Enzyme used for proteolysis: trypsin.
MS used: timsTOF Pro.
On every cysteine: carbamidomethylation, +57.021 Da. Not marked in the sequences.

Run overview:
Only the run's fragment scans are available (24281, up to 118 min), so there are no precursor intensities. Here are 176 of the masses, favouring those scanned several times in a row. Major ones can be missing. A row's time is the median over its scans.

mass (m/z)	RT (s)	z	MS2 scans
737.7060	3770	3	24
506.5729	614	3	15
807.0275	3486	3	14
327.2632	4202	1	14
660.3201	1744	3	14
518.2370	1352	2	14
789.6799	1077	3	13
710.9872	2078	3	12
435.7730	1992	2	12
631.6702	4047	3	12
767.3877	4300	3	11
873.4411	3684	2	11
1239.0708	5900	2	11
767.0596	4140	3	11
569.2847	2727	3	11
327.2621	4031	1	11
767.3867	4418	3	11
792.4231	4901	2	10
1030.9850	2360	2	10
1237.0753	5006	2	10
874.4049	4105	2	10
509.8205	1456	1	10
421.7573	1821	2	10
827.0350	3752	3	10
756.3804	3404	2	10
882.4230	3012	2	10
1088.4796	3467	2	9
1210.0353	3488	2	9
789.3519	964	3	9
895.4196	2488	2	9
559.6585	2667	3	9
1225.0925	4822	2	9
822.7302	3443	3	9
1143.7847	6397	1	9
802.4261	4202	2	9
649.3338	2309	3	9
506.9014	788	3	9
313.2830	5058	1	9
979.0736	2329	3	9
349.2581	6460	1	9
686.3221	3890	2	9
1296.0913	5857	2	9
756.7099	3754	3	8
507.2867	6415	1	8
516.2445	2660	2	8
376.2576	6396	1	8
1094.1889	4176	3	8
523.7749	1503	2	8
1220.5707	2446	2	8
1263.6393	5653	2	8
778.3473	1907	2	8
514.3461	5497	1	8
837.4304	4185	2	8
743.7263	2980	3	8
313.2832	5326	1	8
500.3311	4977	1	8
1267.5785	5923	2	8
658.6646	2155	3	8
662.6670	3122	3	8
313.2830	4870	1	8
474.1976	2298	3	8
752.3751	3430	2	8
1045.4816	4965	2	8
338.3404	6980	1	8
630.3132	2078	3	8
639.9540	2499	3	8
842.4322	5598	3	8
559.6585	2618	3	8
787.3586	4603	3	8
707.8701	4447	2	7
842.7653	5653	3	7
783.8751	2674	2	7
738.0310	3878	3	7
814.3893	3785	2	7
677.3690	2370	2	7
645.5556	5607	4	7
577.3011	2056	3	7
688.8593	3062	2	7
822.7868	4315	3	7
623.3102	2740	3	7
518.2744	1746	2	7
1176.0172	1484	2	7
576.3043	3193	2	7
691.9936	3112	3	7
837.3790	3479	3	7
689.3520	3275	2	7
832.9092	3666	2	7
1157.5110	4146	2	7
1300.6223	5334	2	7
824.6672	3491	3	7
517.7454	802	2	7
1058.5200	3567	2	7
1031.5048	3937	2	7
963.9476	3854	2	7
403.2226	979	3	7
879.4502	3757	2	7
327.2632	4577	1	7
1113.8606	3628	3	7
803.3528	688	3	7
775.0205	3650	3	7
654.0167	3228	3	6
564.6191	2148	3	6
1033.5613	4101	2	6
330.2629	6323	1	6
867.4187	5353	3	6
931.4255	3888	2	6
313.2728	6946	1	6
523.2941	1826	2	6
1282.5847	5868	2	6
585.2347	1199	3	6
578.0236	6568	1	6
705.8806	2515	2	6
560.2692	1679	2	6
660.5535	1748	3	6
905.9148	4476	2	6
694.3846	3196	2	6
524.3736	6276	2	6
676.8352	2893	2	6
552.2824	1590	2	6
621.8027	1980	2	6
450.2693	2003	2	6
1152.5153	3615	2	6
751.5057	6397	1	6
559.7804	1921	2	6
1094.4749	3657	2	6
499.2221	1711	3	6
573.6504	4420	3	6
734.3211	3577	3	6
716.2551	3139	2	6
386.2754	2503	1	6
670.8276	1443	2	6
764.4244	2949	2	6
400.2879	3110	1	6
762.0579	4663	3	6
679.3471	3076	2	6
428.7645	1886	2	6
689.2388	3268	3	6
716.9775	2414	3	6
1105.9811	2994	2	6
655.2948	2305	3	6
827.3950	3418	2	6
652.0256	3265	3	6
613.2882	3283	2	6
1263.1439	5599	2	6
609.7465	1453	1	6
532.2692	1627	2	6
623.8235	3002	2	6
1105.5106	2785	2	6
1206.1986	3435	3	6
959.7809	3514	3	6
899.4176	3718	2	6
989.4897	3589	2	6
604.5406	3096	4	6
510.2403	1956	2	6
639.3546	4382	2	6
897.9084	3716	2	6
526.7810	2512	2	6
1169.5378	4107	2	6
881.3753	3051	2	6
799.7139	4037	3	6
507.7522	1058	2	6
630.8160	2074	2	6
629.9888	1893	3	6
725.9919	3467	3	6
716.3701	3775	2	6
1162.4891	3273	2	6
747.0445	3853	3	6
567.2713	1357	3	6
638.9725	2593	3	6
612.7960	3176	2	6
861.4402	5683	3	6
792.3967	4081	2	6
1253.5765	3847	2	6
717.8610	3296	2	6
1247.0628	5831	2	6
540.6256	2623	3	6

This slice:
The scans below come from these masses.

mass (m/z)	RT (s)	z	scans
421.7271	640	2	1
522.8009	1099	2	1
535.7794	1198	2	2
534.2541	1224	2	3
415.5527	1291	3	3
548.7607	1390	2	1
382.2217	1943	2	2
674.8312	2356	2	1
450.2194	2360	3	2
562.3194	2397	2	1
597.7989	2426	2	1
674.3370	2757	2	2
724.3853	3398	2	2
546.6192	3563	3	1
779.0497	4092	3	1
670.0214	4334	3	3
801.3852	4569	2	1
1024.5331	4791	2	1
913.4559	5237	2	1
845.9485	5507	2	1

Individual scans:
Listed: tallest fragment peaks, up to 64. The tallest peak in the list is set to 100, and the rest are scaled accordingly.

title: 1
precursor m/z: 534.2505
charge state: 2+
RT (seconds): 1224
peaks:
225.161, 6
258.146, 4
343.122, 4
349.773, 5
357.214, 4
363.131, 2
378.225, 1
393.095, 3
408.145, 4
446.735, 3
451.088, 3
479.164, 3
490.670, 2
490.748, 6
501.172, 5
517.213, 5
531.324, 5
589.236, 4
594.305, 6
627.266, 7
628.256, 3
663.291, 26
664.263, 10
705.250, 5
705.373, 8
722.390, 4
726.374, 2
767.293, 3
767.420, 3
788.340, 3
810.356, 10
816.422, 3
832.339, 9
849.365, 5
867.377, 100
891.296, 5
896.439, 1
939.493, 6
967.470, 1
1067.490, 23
Fragment annotation: [(258.15, "b3"), (663.29, "y6"), (810.36, "y7"), (849.37, "y8-H2O"), (867.38, "y8")]
Interpretation: SIGFENSEGK (prob. 90%)

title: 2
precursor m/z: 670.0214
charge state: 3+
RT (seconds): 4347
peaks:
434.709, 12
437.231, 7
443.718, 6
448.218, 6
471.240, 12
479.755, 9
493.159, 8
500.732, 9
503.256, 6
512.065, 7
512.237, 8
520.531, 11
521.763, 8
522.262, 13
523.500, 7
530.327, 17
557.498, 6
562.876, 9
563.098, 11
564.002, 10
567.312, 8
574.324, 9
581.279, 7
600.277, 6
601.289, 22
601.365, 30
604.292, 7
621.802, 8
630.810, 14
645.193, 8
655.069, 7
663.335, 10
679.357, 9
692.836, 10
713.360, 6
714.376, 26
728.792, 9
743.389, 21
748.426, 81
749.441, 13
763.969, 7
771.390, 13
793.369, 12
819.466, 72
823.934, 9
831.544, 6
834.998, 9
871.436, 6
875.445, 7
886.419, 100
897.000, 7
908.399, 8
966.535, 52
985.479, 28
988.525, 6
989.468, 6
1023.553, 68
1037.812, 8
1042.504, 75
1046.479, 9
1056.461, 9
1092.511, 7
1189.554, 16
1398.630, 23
Fragment annotation: [(434.71, "b9-H2O++"), (443.72, "b9++"), (521.76, "b11++"), (530.33, "y5"), (601.29, "b6"), (601.37, "y6"), (621.80, "b13-H2O++"), (630.81, "b13++"), (714.38, "b7"), (748.43, "y7"), (771.39, "b8"), (819.47, "y8"), (886.42, "b9"), (966.54, "y9"), (985.48, "b10"), (1023.55, "y10"), (1042.50, "b11"), (1189.55, "b12")]
Interpretation: KNATADIGDVGFAFANVAVK (prob. 99%)

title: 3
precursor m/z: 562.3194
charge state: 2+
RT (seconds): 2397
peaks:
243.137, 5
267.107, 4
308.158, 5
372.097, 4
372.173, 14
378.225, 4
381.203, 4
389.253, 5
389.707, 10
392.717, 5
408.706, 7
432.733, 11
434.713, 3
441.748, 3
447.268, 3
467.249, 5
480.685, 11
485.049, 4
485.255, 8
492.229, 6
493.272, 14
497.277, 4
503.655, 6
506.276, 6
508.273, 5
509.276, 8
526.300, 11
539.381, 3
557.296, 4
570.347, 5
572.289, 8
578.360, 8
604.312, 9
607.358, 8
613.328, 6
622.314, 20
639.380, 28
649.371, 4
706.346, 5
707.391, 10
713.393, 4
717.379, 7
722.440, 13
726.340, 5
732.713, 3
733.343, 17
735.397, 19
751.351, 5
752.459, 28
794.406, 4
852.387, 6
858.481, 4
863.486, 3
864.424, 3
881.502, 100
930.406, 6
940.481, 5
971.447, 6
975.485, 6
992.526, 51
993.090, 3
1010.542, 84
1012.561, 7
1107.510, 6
Fragment annotation: [(267.11, "internal-HE"), (372.17, "b3"), (467.25, "b4-H2O"), (485.26, "b4"), (493.27, "internal-ELIH"), (526.30, "y4"), (639.38, "y5"), (717.38, "b6-H2O"), (735.40, "b6"), (752.46, "y6"), (863.49, "y7-H2O"), (881.50, "y7"), (992.53, "y8-H2O"), (1010.54, "y8")]
Interpretation: IEELIHELK (prob. 99%)

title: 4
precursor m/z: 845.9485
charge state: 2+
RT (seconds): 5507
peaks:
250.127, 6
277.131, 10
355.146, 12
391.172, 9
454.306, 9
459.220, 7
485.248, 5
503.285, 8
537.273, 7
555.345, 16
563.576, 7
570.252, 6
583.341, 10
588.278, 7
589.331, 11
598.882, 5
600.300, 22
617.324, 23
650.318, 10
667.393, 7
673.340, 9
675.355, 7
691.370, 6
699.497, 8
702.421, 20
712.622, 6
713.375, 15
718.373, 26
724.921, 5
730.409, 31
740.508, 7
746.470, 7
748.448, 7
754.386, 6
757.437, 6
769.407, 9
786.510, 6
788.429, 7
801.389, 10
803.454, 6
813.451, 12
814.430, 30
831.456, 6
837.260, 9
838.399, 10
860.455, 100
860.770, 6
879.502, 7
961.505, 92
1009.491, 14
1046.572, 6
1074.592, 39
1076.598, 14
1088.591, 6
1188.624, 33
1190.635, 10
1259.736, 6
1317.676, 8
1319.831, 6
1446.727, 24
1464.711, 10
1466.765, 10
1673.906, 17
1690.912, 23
Fragment annotation: [(485.25, "y4-H2O"), (503.29, "b4"), (589.33, "a5"), (600.30, "b5-NH3"), (617.32, "b5"), (650.32, "y5"), (713.38, "b6-NH3"), (730.41, "b6"), (813.45, "b7-H2O"), (814.43, "b7-NH3"), (831.46, "b7"), (860.46, "y7"), (961.51, "y8"), (1074.59, "y9"), (1188.62, "y10"), (1317.68, "y11"), (1446.73, "y12-H2O"), (1690.91, "precursor")]
Interpretation: ILFENLTPLFAQER (prob. 90%)

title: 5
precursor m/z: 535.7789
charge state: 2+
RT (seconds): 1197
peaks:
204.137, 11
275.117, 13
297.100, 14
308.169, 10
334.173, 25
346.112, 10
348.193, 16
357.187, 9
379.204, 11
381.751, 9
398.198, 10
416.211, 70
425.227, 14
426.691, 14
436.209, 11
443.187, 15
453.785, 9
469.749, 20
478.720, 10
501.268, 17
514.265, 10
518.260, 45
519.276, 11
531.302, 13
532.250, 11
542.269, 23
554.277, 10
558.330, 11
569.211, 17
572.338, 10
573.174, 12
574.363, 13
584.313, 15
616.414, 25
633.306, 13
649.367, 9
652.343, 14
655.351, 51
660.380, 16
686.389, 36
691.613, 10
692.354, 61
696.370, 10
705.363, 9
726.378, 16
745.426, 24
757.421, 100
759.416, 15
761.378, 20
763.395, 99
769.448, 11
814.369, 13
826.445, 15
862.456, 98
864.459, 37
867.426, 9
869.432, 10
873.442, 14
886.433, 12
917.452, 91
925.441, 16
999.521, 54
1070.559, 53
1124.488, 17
Fragment annotation: [(204.14, "y2"), (308.17, "b3"), (334.17, "internal-VAY"), (379.20, "b4"), (398.20, "y4-H2O"), (416.21, "y4"), (542.27, "b5"), (655.35, "b6"), (692.35, "y6"), (763.40, "y7"), (862.46, "y8"), (867.43, "b8"), (999.52, "y9"), (1070.56, "precursor")]
Interpretation: AHVAYIPDGK (prob. 99%)

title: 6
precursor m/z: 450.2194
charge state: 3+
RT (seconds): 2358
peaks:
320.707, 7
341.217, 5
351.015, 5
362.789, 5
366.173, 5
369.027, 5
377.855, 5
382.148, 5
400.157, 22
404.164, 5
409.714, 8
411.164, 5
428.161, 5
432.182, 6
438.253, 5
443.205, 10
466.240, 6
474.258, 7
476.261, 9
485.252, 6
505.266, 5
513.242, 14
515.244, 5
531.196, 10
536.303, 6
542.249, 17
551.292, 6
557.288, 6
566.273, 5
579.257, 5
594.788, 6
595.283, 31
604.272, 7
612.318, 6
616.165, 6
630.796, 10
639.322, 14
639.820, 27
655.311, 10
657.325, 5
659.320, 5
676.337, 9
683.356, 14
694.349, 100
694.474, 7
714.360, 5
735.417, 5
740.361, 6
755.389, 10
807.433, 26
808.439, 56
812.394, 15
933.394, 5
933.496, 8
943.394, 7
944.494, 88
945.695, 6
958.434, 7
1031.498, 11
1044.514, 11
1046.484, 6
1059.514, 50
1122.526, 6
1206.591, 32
Fragment annotation: [(366.17, "internal-DHI"), (466.24, "y3"), (505.27, "internal-IVEY"), (513.24, "internal-FDHI"), (579.26, "b10-NH3++"), (594.79, "y9-H2O++"), (595.28, "y4"), (630.80, "y10-NH3++"), (639.32, "y10++"), (655.31, "b6"), (676.34, "y5-H2O"), (694.35, "y5"), (807.43, "y6"), (944.49, "y7"), (1046.48, "b9"), (1059.51, "y8"), (1206.59, "y9")]
Interpretation: AAFDHIVEYQR (prob. 99%)

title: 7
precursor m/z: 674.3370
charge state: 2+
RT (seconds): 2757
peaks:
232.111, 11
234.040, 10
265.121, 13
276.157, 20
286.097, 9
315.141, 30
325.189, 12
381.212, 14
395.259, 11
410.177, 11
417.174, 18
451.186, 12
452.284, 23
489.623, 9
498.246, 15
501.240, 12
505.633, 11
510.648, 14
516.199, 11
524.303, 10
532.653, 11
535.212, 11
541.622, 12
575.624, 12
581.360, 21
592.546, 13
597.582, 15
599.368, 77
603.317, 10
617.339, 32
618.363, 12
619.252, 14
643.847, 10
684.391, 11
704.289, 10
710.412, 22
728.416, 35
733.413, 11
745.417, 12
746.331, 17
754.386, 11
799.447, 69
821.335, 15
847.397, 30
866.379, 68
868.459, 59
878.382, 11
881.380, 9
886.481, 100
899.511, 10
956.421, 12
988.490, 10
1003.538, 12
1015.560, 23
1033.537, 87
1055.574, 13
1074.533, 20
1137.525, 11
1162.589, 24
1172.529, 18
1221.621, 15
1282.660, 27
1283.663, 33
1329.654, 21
Fragment annotation: [(276.16, "y2"), (581.36, "y5-H2O"), (599.37, "y5"), (710.41, "y6-H2O"), (728.42, "y6"), (799.45, "y7"), (868.46, "y8-H2O"), (886.48, "y8"), (1015.56, "y9-H2O"), (1033.54, "y9"), (1162.59, "y10")]
Interpretation: ANEFSAEPIIEK (prob. 99%)

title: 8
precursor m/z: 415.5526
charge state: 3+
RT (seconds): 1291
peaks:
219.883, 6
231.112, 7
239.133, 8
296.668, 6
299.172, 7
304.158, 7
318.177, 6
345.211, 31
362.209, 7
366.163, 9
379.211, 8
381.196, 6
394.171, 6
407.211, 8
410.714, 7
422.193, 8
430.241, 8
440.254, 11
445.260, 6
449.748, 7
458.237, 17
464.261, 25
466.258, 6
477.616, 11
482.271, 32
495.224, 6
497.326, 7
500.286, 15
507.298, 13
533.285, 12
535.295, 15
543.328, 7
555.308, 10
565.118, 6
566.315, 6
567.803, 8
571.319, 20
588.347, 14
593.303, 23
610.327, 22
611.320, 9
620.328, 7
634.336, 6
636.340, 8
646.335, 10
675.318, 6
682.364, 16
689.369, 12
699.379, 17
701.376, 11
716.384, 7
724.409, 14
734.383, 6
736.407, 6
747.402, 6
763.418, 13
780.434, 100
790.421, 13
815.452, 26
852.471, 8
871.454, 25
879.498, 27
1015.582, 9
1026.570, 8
Fragment annotation: [(299.17, "internal-GIQ"), (345.21, "y3"), (362.21, "y6++"), (440.25, "y8++"), (458.24, "b5-CH4SO"), (464.26, "y4-H2O"), (482.27, "y4"), (571.32, "b6-CH4SO"), (593.30, "y5-NH3"), (610.33, "y5"), (699.38, "b7-CH4SO"), (780.43, "y7"), (879.50, "y8"), (1026.57, "y9")]
Interpretation: AM[+15.9949]FVGIQHPTK (prob. 99%)

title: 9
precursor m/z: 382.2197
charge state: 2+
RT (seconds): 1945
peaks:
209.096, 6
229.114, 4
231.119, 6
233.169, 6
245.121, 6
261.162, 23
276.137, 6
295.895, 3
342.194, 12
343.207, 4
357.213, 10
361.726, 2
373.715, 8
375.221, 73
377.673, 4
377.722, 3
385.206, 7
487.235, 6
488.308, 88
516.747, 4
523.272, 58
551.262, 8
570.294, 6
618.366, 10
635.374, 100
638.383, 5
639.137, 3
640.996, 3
Fragment annotation: [(261.16, "internal-FI"), (276.14, "b3"), (357.21, "y3-H2O"), (373.72, "precursor-NH3++"), (375.22, "y3"), (488.31, "y4"), (635.37, "y5")]
Interpretation: GAFIIDK (prob. 90%)

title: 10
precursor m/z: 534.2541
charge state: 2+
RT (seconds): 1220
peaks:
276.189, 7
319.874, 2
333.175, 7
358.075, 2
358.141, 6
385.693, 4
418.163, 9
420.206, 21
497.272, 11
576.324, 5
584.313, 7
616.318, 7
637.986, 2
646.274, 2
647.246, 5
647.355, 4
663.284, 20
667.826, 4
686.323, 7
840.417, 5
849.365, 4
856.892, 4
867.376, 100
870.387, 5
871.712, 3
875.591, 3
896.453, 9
Fragment annotation: [(333.18, "y3"), (420.21, "y4"), (646.27, "y6-NH3"), (663.28, "y6"), (849.37, "y8-H2O"), (867.38, "y8")]
Interpretation: SIGFENSEGK (prob. 90%)

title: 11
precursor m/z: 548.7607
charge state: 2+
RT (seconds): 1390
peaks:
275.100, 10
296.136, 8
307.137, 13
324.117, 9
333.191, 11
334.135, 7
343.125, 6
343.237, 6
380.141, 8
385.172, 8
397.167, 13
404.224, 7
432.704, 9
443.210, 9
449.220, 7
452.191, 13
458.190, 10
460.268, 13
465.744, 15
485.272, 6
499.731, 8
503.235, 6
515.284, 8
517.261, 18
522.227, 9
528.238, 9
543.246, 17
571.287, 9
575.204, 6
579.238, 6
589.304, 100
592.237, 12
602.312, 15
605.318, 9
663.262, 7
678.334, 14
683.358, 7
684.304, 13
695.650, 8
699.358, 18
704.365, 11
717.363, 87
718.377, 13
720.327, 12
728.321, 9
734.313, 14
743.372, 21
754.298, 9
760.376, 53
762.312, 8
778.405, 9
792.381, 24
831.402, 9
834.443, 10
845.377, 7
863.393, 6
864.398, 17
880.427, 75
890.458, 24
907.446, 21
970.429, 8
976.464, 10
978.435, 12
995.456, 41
Fragment annotation: [(333.19, "y2"), (380.14, "b3"), (404.22, "y3"), (579.24, "b5"), (589.30, "y5"), (717.36, "y6"), (863.39, "y7-NH3"), (880.43, "y7"), (978.44, "y8-NH3"), (995.46, "y8")]
Interpretation: TDYQANAWK (prob. 90%)

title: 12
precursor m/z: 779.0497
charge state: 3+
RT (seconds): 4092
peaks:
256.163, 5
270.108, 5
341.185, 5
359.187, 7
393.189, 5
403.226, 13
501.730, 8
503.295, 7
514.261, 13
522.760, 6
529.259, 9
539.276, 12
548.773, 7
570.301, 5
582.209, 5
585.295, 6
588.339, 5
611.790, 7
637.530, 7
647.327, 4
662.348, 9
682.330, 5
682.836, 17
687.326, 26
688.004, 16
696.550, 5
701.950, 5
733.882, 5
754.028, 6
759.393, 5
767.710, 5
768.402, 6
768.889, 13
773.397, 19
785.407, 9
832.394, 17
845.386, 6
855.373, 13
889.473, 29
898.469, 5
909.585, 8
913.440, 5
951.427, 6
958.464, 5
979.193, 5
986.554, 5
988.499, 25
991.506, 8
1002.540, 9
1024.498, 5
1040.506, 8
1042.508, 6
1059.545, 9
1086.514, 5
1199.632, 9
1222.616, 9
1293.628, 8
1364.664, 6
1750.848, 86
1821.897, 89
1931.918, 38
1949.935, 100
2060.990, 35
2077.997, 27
Fragment annotation: [(503.30, "y4"), (514.26, "b5"), (585.30, "b6"), (647.33, "y12++"), (682.84, "y13++"), (759.39, "y15-NH3++"), (785.41, "y7-NH3"), (855.37, "b9-NH3"), (988.50, "y9"), (1024.50, "b11-H2O"), (1042.51, "b11"), (1059.55, "y10"), (1086.51, "b22-NH3++"), (1222.62, "y11"), (1293.63, "y12"), (1364.66, "y13"), (1750.85, "y17"), (1821.90, "y18"), (1931.92, "y19-H2O"), (1949.94, "y19"), (2060.99, "y20-NH3"), (2078.00, "y20")]
Interpretation: GSLQQASEAVAAYAGEDLAERAK (prob. 90%)

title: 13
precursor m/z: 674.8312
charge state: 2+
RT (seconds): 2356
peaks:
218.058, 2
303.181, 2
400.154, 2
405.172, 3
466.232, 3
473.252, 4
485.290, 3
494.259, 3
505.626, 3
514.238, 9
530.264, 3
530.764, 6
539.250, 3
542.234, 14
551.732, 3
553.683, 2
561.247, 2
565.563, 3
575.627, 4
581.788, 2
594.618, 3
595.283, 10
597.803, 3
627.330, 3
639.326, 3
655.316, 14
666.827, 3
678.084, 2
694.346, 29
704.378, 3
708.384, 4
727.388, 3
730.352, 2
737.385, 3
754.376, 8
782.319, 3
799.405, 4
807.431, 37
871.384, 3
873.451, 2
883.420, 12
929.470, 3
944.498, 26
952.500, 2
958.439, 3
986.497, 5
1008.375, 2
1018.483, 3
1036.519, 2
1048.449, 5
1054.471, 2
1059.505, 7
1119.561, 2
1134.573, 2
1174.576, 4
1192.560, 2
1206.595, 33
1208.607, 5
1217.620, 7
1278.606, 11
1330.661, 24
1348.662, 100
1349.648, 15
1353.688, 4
Same neutral mass as scan 6, at another charge and at about the same time. Recurring here: scan 6's y3, y4, y5, y6, y7, y8, y9 and y10++.
Fragment annotation: [(303.18, "y2"), (405.17, "b4"), (466.23, "y3"), (514.24, "a5"), (530.26, "y8++"), (542.23, "b5"), (595.28, "y4"), (639.33, "y10++"), (655.32, "b6"), (694.35, "y5"), (754.38, "b7"), (807.43, "y6"), (883.42, "b8"), (944.50, "y7"), (1059.51, "y8"), (1174.58, "b10"), (1206.60, "y9"), (1348.66, "precursor")]
Interpretation: AAFDHIVEYQR (prob. 99%)

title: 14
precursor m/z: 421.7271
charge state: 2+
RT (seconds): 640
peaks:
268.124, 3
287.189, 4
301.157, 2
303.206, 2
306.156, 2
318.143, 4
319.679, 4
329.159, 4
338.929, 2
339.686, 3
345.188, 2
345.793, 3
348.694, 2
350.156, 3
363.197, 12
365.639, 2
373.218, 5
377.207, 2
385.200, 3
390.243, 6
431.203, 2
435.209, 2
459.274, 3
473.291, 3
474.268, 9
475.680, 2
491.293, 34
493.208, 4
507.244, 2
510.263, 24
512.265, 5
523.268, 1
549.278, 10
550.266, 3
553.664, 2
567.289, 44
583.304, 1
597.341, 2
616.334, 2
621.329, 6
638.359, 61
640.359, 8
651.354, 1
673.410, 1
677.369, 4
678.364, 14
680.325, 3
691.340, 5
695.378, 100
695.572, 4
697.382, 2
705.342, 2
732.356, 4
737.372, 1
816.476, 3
Fragment annotation: [(303.21, "y2"), (319.68, "y5++"), (339.69, "y6-NH3++"), (345.19, "internal-TSR"), (373.22, "y3-NH3"), (390.24, "y3"), (474.27, "y4-NH3"), (491.29, "y4"), (621.33, "y5-NH3"), (638.36, "y5"), (677.37, "y6-H2O"), (678.36, "y6-NH3"), (695.38, "y6")]
Interpretation: FGFTSRK (prob. 98%)

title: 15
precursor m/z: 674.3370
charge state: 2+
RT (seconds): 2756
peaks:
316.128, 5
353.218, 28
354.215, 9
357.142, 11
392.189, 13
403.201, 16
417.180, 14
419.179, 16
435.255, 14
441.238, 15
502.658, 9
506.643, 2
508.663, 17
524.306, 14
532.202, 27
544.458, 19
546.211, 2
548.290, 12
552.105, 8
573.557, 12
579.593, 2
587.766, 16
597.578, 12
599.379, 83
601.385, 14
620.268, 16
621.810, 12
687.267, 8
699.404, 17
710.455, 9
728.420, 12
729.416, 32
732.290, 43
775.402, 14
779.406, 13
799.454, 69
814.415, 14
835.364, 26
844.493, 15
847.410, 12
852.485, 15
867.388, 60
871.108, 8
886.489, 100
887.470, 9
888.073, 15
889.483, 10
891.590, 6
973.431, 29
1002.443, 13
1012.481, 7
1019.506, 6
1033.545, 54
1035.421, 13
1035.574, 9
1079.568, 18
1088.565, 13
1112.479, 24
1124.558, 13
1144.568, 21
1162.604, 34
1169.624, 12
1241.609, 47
The same precursor as scan 7 and at about the same time. Recurring here: scan 7's y5, y6, y7, y8, y9 and y10.
Fragment annotation: [(532.20, "b5-NH3"), (599.38, "y5"), (620.27, "b6"), (728.42, "y6"), (732.29, "b7-NH3"), (799.45, "y7"), (886.49, "y8"), (1033.55, "y9"), (1144.57, "y10-H2O"), (1162.60, "y10")]
Interpretation: ANEFSAEPIIEK (prob. 99%)

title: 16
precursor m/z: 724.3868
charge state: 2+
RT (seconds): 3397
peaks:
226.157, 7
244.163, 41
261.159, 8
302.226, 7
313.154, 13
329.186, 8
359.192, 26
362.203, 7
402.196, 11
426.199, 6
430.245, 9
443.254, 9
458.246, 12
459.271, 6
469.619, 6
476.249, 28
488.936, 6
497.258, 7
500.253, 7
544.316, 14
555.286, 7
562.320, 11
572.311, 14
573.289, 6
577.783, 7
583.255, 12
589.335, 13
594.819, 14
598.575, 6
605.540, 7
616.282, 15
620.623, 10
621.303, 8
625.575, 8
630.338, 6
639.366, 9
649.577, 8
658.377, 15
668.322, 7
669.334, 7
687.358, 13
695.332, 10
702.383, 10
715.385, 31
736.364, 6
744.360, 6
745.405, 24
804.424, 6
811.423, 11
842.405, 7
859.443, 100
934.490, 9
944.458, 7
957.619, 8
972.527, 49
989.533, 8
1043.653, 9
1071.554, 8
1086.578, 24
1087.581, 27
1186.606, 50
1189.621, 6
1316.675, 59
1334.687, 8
Fragment annotation: [(244.16, "y2"), (261.16, "b2"), (359.19, "y3"), (362.20, "b3"), (402.20, "internal-INSS"), (458.25, "b4-H2O"), (476.25, "b4"), (572.31, "b5-NH3"), (589.34, "b5"), (658.38, "y6"), (715.39, "precursor-H2O++"), (745.41, "y7"), (859.44, "y8"), (972.53, "y9"), (1086.58, "y10"), (1087.58, "y10 iso1"), (1186.61, "b11-H2O"), (1316.68, "y12-H2O"), (1334.69, "y12")]
Interpretation: IFTNINSSIVDPK (prob. 99%)

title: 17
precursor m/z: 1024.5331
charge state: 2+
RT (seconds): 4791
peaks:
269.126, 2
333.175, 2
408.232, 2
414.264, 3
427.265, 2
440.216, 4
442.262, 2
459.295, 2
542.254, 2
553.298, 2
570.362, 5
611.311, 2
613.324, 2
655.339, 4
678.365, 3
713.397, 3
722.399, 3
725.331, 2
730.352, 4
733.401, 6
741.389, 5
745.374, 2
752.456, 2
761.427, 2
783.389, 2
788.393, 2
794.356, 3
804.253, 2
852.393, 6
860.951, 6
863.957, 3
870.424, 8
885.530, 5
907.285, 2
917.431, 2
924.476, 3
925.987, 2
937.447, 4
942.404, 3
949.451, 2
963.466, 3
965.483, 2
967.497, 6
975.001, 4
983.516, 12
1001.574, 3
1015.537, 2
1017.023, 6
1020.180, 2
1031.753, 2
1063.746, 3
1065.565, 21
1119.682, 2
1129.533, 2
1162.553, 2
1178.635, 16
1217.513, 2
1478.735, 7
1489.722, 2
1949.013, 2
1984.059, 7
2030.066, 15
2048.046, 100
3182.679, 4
Fragment annotation: [(333.18, "y3"), (442.26, "b5"), (553.30, "b6-NH3"), (722.40, "y6"), (741.39, "b8"), (870.42, "b9"), (924.48, "y17++"), (965.48, "b10-H2O"), (975.00, "y18++"), (983.52, "b10"), (1015.54, "precursor-H2O++"), (1065.57, "y9"), (1178.64, "y10"), (1478.74, "y13"), (1489.72, "b14"), (1949.01, "y18")]
Interpretation: VTGAIQGNELPVM[+15.9949]YILGEK (prob. 99%)

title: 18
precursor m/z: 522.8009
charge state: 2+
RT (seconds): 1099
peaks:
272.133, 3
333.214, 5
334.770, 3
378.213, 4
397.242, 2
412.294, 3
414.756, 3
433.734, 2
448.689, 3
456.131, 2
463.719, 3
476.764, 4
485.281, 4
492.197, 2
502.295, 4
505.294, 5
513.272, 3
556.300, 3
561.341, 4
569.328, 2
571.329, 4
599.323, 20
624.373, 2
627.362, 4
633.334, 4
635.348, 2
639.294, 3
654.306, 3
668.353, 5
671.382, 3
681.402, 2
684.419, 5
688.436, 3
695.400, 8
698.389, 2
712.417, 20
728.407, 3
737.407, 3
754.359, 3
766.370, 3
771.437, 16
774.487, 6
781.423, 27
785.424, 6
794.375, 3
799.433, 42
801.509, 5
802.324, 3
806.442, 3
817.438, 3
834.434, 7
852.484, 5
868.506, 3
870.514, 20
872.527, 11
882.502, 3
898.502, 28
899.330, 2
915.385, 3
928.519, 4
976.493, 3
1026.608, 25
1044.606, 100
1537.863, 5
Fragment annotation: [(333.21, "y3"), (485.28, "b4"), (571.33, "a5"), (599.32, "b5"), (712.42, "b6"), (774.49, "y7"), (781.42, "b7-H2O"), (799.43, "b7"), (870.51, "a8"), (898.50, "b8"), (1044.61, "precursor")]
Interpretation: NRTINLSVK (prob. 90%)

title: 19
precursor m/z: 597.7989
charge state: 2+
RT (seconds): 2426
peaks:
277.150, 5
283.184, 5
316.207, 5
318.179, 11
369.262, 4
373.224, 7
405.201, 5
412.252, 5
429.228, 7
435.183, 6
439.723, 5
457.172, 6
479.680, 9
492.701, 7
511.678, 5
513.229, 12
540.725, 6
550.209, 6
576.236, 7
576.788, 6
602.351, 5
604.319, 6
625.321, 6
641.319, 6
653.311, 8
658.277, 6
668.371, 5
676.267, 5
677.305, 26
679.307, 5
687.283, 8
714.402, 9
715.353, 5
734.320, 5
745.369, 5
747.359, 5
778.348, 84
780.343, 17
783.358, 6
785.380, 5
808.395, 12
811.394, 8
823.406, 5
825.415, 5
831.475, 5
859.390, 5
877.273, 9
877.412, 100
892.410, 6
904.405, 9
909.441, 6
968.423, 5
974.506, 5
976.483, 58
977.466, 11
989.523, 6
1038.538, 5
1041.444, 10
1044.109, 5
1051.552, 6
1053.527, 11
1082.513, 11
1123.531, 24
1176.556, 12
Fragment annotation: [(318.18, "b3"), (677.31, "y5"), (747.36, "b7"), (778.35, "y6"), (877.41, "y7"), (976.48, "y8")]
Interpretation: AFVVTDNCIR (prob. 99%)

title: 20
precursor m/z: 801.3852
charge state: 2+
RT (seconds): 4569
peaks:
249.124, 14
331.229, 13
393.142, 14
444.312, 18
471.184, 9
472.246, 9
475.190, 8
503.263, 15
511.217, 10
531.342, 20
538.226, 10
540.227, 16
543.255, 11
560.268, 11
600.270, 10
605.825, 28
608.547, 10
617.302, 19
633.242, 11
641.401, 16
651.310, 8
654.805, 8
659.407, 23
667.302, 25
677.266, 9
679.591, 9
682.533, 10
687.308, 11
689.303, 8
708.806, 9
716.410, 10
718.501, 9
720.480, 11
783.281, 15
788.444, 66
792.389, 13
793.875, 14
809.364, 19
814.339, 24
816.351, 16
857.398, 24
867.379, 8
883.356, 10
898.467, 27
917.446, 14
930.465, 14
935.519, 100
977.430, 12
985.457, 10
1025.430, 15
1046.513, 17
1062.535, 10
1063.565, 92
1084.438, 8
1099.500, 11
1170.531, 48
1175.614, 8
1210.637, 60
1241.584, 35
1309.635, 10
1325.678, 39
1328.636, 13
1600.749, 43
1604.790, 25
Fragment annotation: [(249.12, "a2"), (331.23, "y3"), (444.31, "y4"), (531.34, "y5"), (538.23, "internal-DFQF"), (605.83, "y10++"), (641.40, "y6-H2O"), (659.41, "y6"), (788.44, "y7"), (792.39, "precursor-H2O++"), (814.34, "b6"), (935.52, "y8"), (1063.57, "y9"), (1210.64, "y10"), (1325.68, "y11")]
Interpretation: FEDFQFEQSLLAK (prob. 99%)

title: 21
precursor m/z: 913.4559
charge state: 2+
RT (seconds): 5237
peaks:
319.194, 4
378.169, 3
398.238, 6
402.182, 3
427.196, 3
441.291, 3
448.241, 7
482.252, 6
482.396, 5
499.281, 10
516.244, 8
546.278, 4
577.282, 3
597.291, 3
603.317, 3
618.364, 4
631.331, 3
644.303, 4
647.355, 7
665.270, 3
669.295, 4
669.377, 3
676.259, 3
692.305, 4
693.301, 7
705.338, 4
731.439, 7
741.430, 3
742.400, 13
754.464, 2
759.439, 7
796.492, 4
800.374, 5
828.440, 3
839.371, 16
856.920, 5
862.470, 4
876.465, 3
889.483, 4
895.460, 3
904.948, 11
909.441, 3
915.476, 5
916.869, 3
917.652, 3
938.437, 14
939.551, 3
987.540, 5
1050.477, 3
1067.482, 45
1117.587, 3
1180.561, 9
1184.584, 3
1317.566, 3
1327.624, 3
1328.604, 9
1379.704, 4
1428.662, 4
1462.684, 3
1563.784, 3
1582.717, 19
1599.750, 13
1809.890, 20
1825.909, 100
Fragment annotation: [(319.19, "y3"), (398.24, "b4"), (448.24, "y4"), (482.25, "b5-NH3"), (499.28, "b5"), (577.28, "y5"), (692.31, "y6"), (731.44, "a7"), (741.43, "b7-H2O"), (742.40, "b7-NH3"), (759.44, "b7"), (800.37, "y14++"), (839.37, "y7"), (856.92, "y15++"), (904.95, "precursor-NH3++"), (938.44, "y8"), (987.54, "b9"), (1050.48, "y9-NH3"), (1067.48, "y9"), (1117.59, "b10-NH3"), (1180.56, "y10"), (1327.62, "y11"), (1428.66, "y12"), (1582.72, "y14-NH3"), (1599.75, "y14"), (1825.91, "precursor")]
Interpretation: IIGNTFIEVFDEEATK (prob. 99%)

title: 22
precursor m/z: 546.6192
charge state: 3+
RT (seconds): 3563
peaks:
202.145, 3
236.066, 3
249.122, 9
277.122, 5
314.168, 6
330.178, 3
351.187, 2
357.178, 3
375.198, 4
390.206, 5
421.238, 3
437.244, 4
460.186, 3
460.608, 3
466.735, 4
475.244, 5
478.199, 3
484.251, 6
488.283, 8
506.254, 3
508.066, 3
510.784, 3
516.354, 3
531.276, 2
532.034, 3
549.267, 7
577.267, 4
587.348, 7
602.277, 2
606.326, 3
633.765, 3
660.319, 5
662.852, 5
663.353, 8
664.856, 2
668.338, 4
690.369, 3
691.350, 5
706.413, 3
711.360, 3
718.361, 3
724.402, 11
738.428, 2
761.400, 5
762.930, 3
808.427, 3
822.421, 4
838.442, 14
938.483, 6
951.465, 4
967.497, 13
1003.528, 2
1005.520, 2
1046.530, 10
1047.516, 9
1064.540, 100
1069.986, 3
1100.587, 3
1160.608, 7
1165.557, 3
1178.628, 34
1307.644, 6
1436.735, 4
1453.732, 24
Fragment annotation: [(314.17, "b3"), (375.20, "y3"), (475.24, "y8-H2O++"), (478.20, "internal-PENH"), (484.25, "y8++"), (488.28, "y4"), (577.27, "internal-PENHV"), (587.35, "y5"), (662.85, "y11++"), (706.41, "y6-H2O"), (718.36, "y12-H2O++"), (724.40, "y6"), (838.44, "y7"), (967.50, "y8"), (1046.53, "y9-H2O"), (1047.52, "y9-NH3"), (1064.54, "y9"), (1160.61, "y10-NH3"), (1307.64, "y11-NH3"), (1436.74, "y12-NH3"), (1453.73, "y12")]
Interpretation: ALEFLPENHVLAER (prob. 99%)

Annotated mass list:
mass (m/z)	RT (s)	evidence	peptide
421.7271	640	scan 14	FGFTSRK
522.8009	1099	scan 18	NRTINLSVK
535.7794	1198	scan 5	AHVAYIPDGK
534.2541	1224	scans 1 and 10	SIGFENSEGK
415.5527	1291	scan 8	AM[+15.9949]FVGIQHPTK
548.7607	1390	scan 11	TDYQANAWK
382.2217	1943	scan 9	GAFIIDK
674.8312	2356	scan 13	AAFDHIVEYQR
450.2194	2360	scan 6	AAFDHIVEYQR
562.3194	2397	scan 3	IEELIHELK
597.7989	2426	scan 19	AFVVTDNCIR
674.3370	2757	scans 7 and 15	ANEFSAEPIIEK
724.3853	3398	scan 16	IFTNINSSIVDPK
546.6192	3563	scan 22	ALEFLPENHVLAER
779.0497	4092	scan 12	GSLQQASEAVAAYAGEDLAERAK
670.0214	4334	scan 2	KNATADIGDVGFAFANVAVK
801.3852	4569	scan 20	FEDFQFEQSLLAK
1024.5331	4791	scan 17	VTGAIQGNELPVM[+15.9949]YILGEK
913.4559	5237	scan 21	IIGNTFIEVFDEEATK
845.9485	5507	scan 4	ILFENLTPLFAQER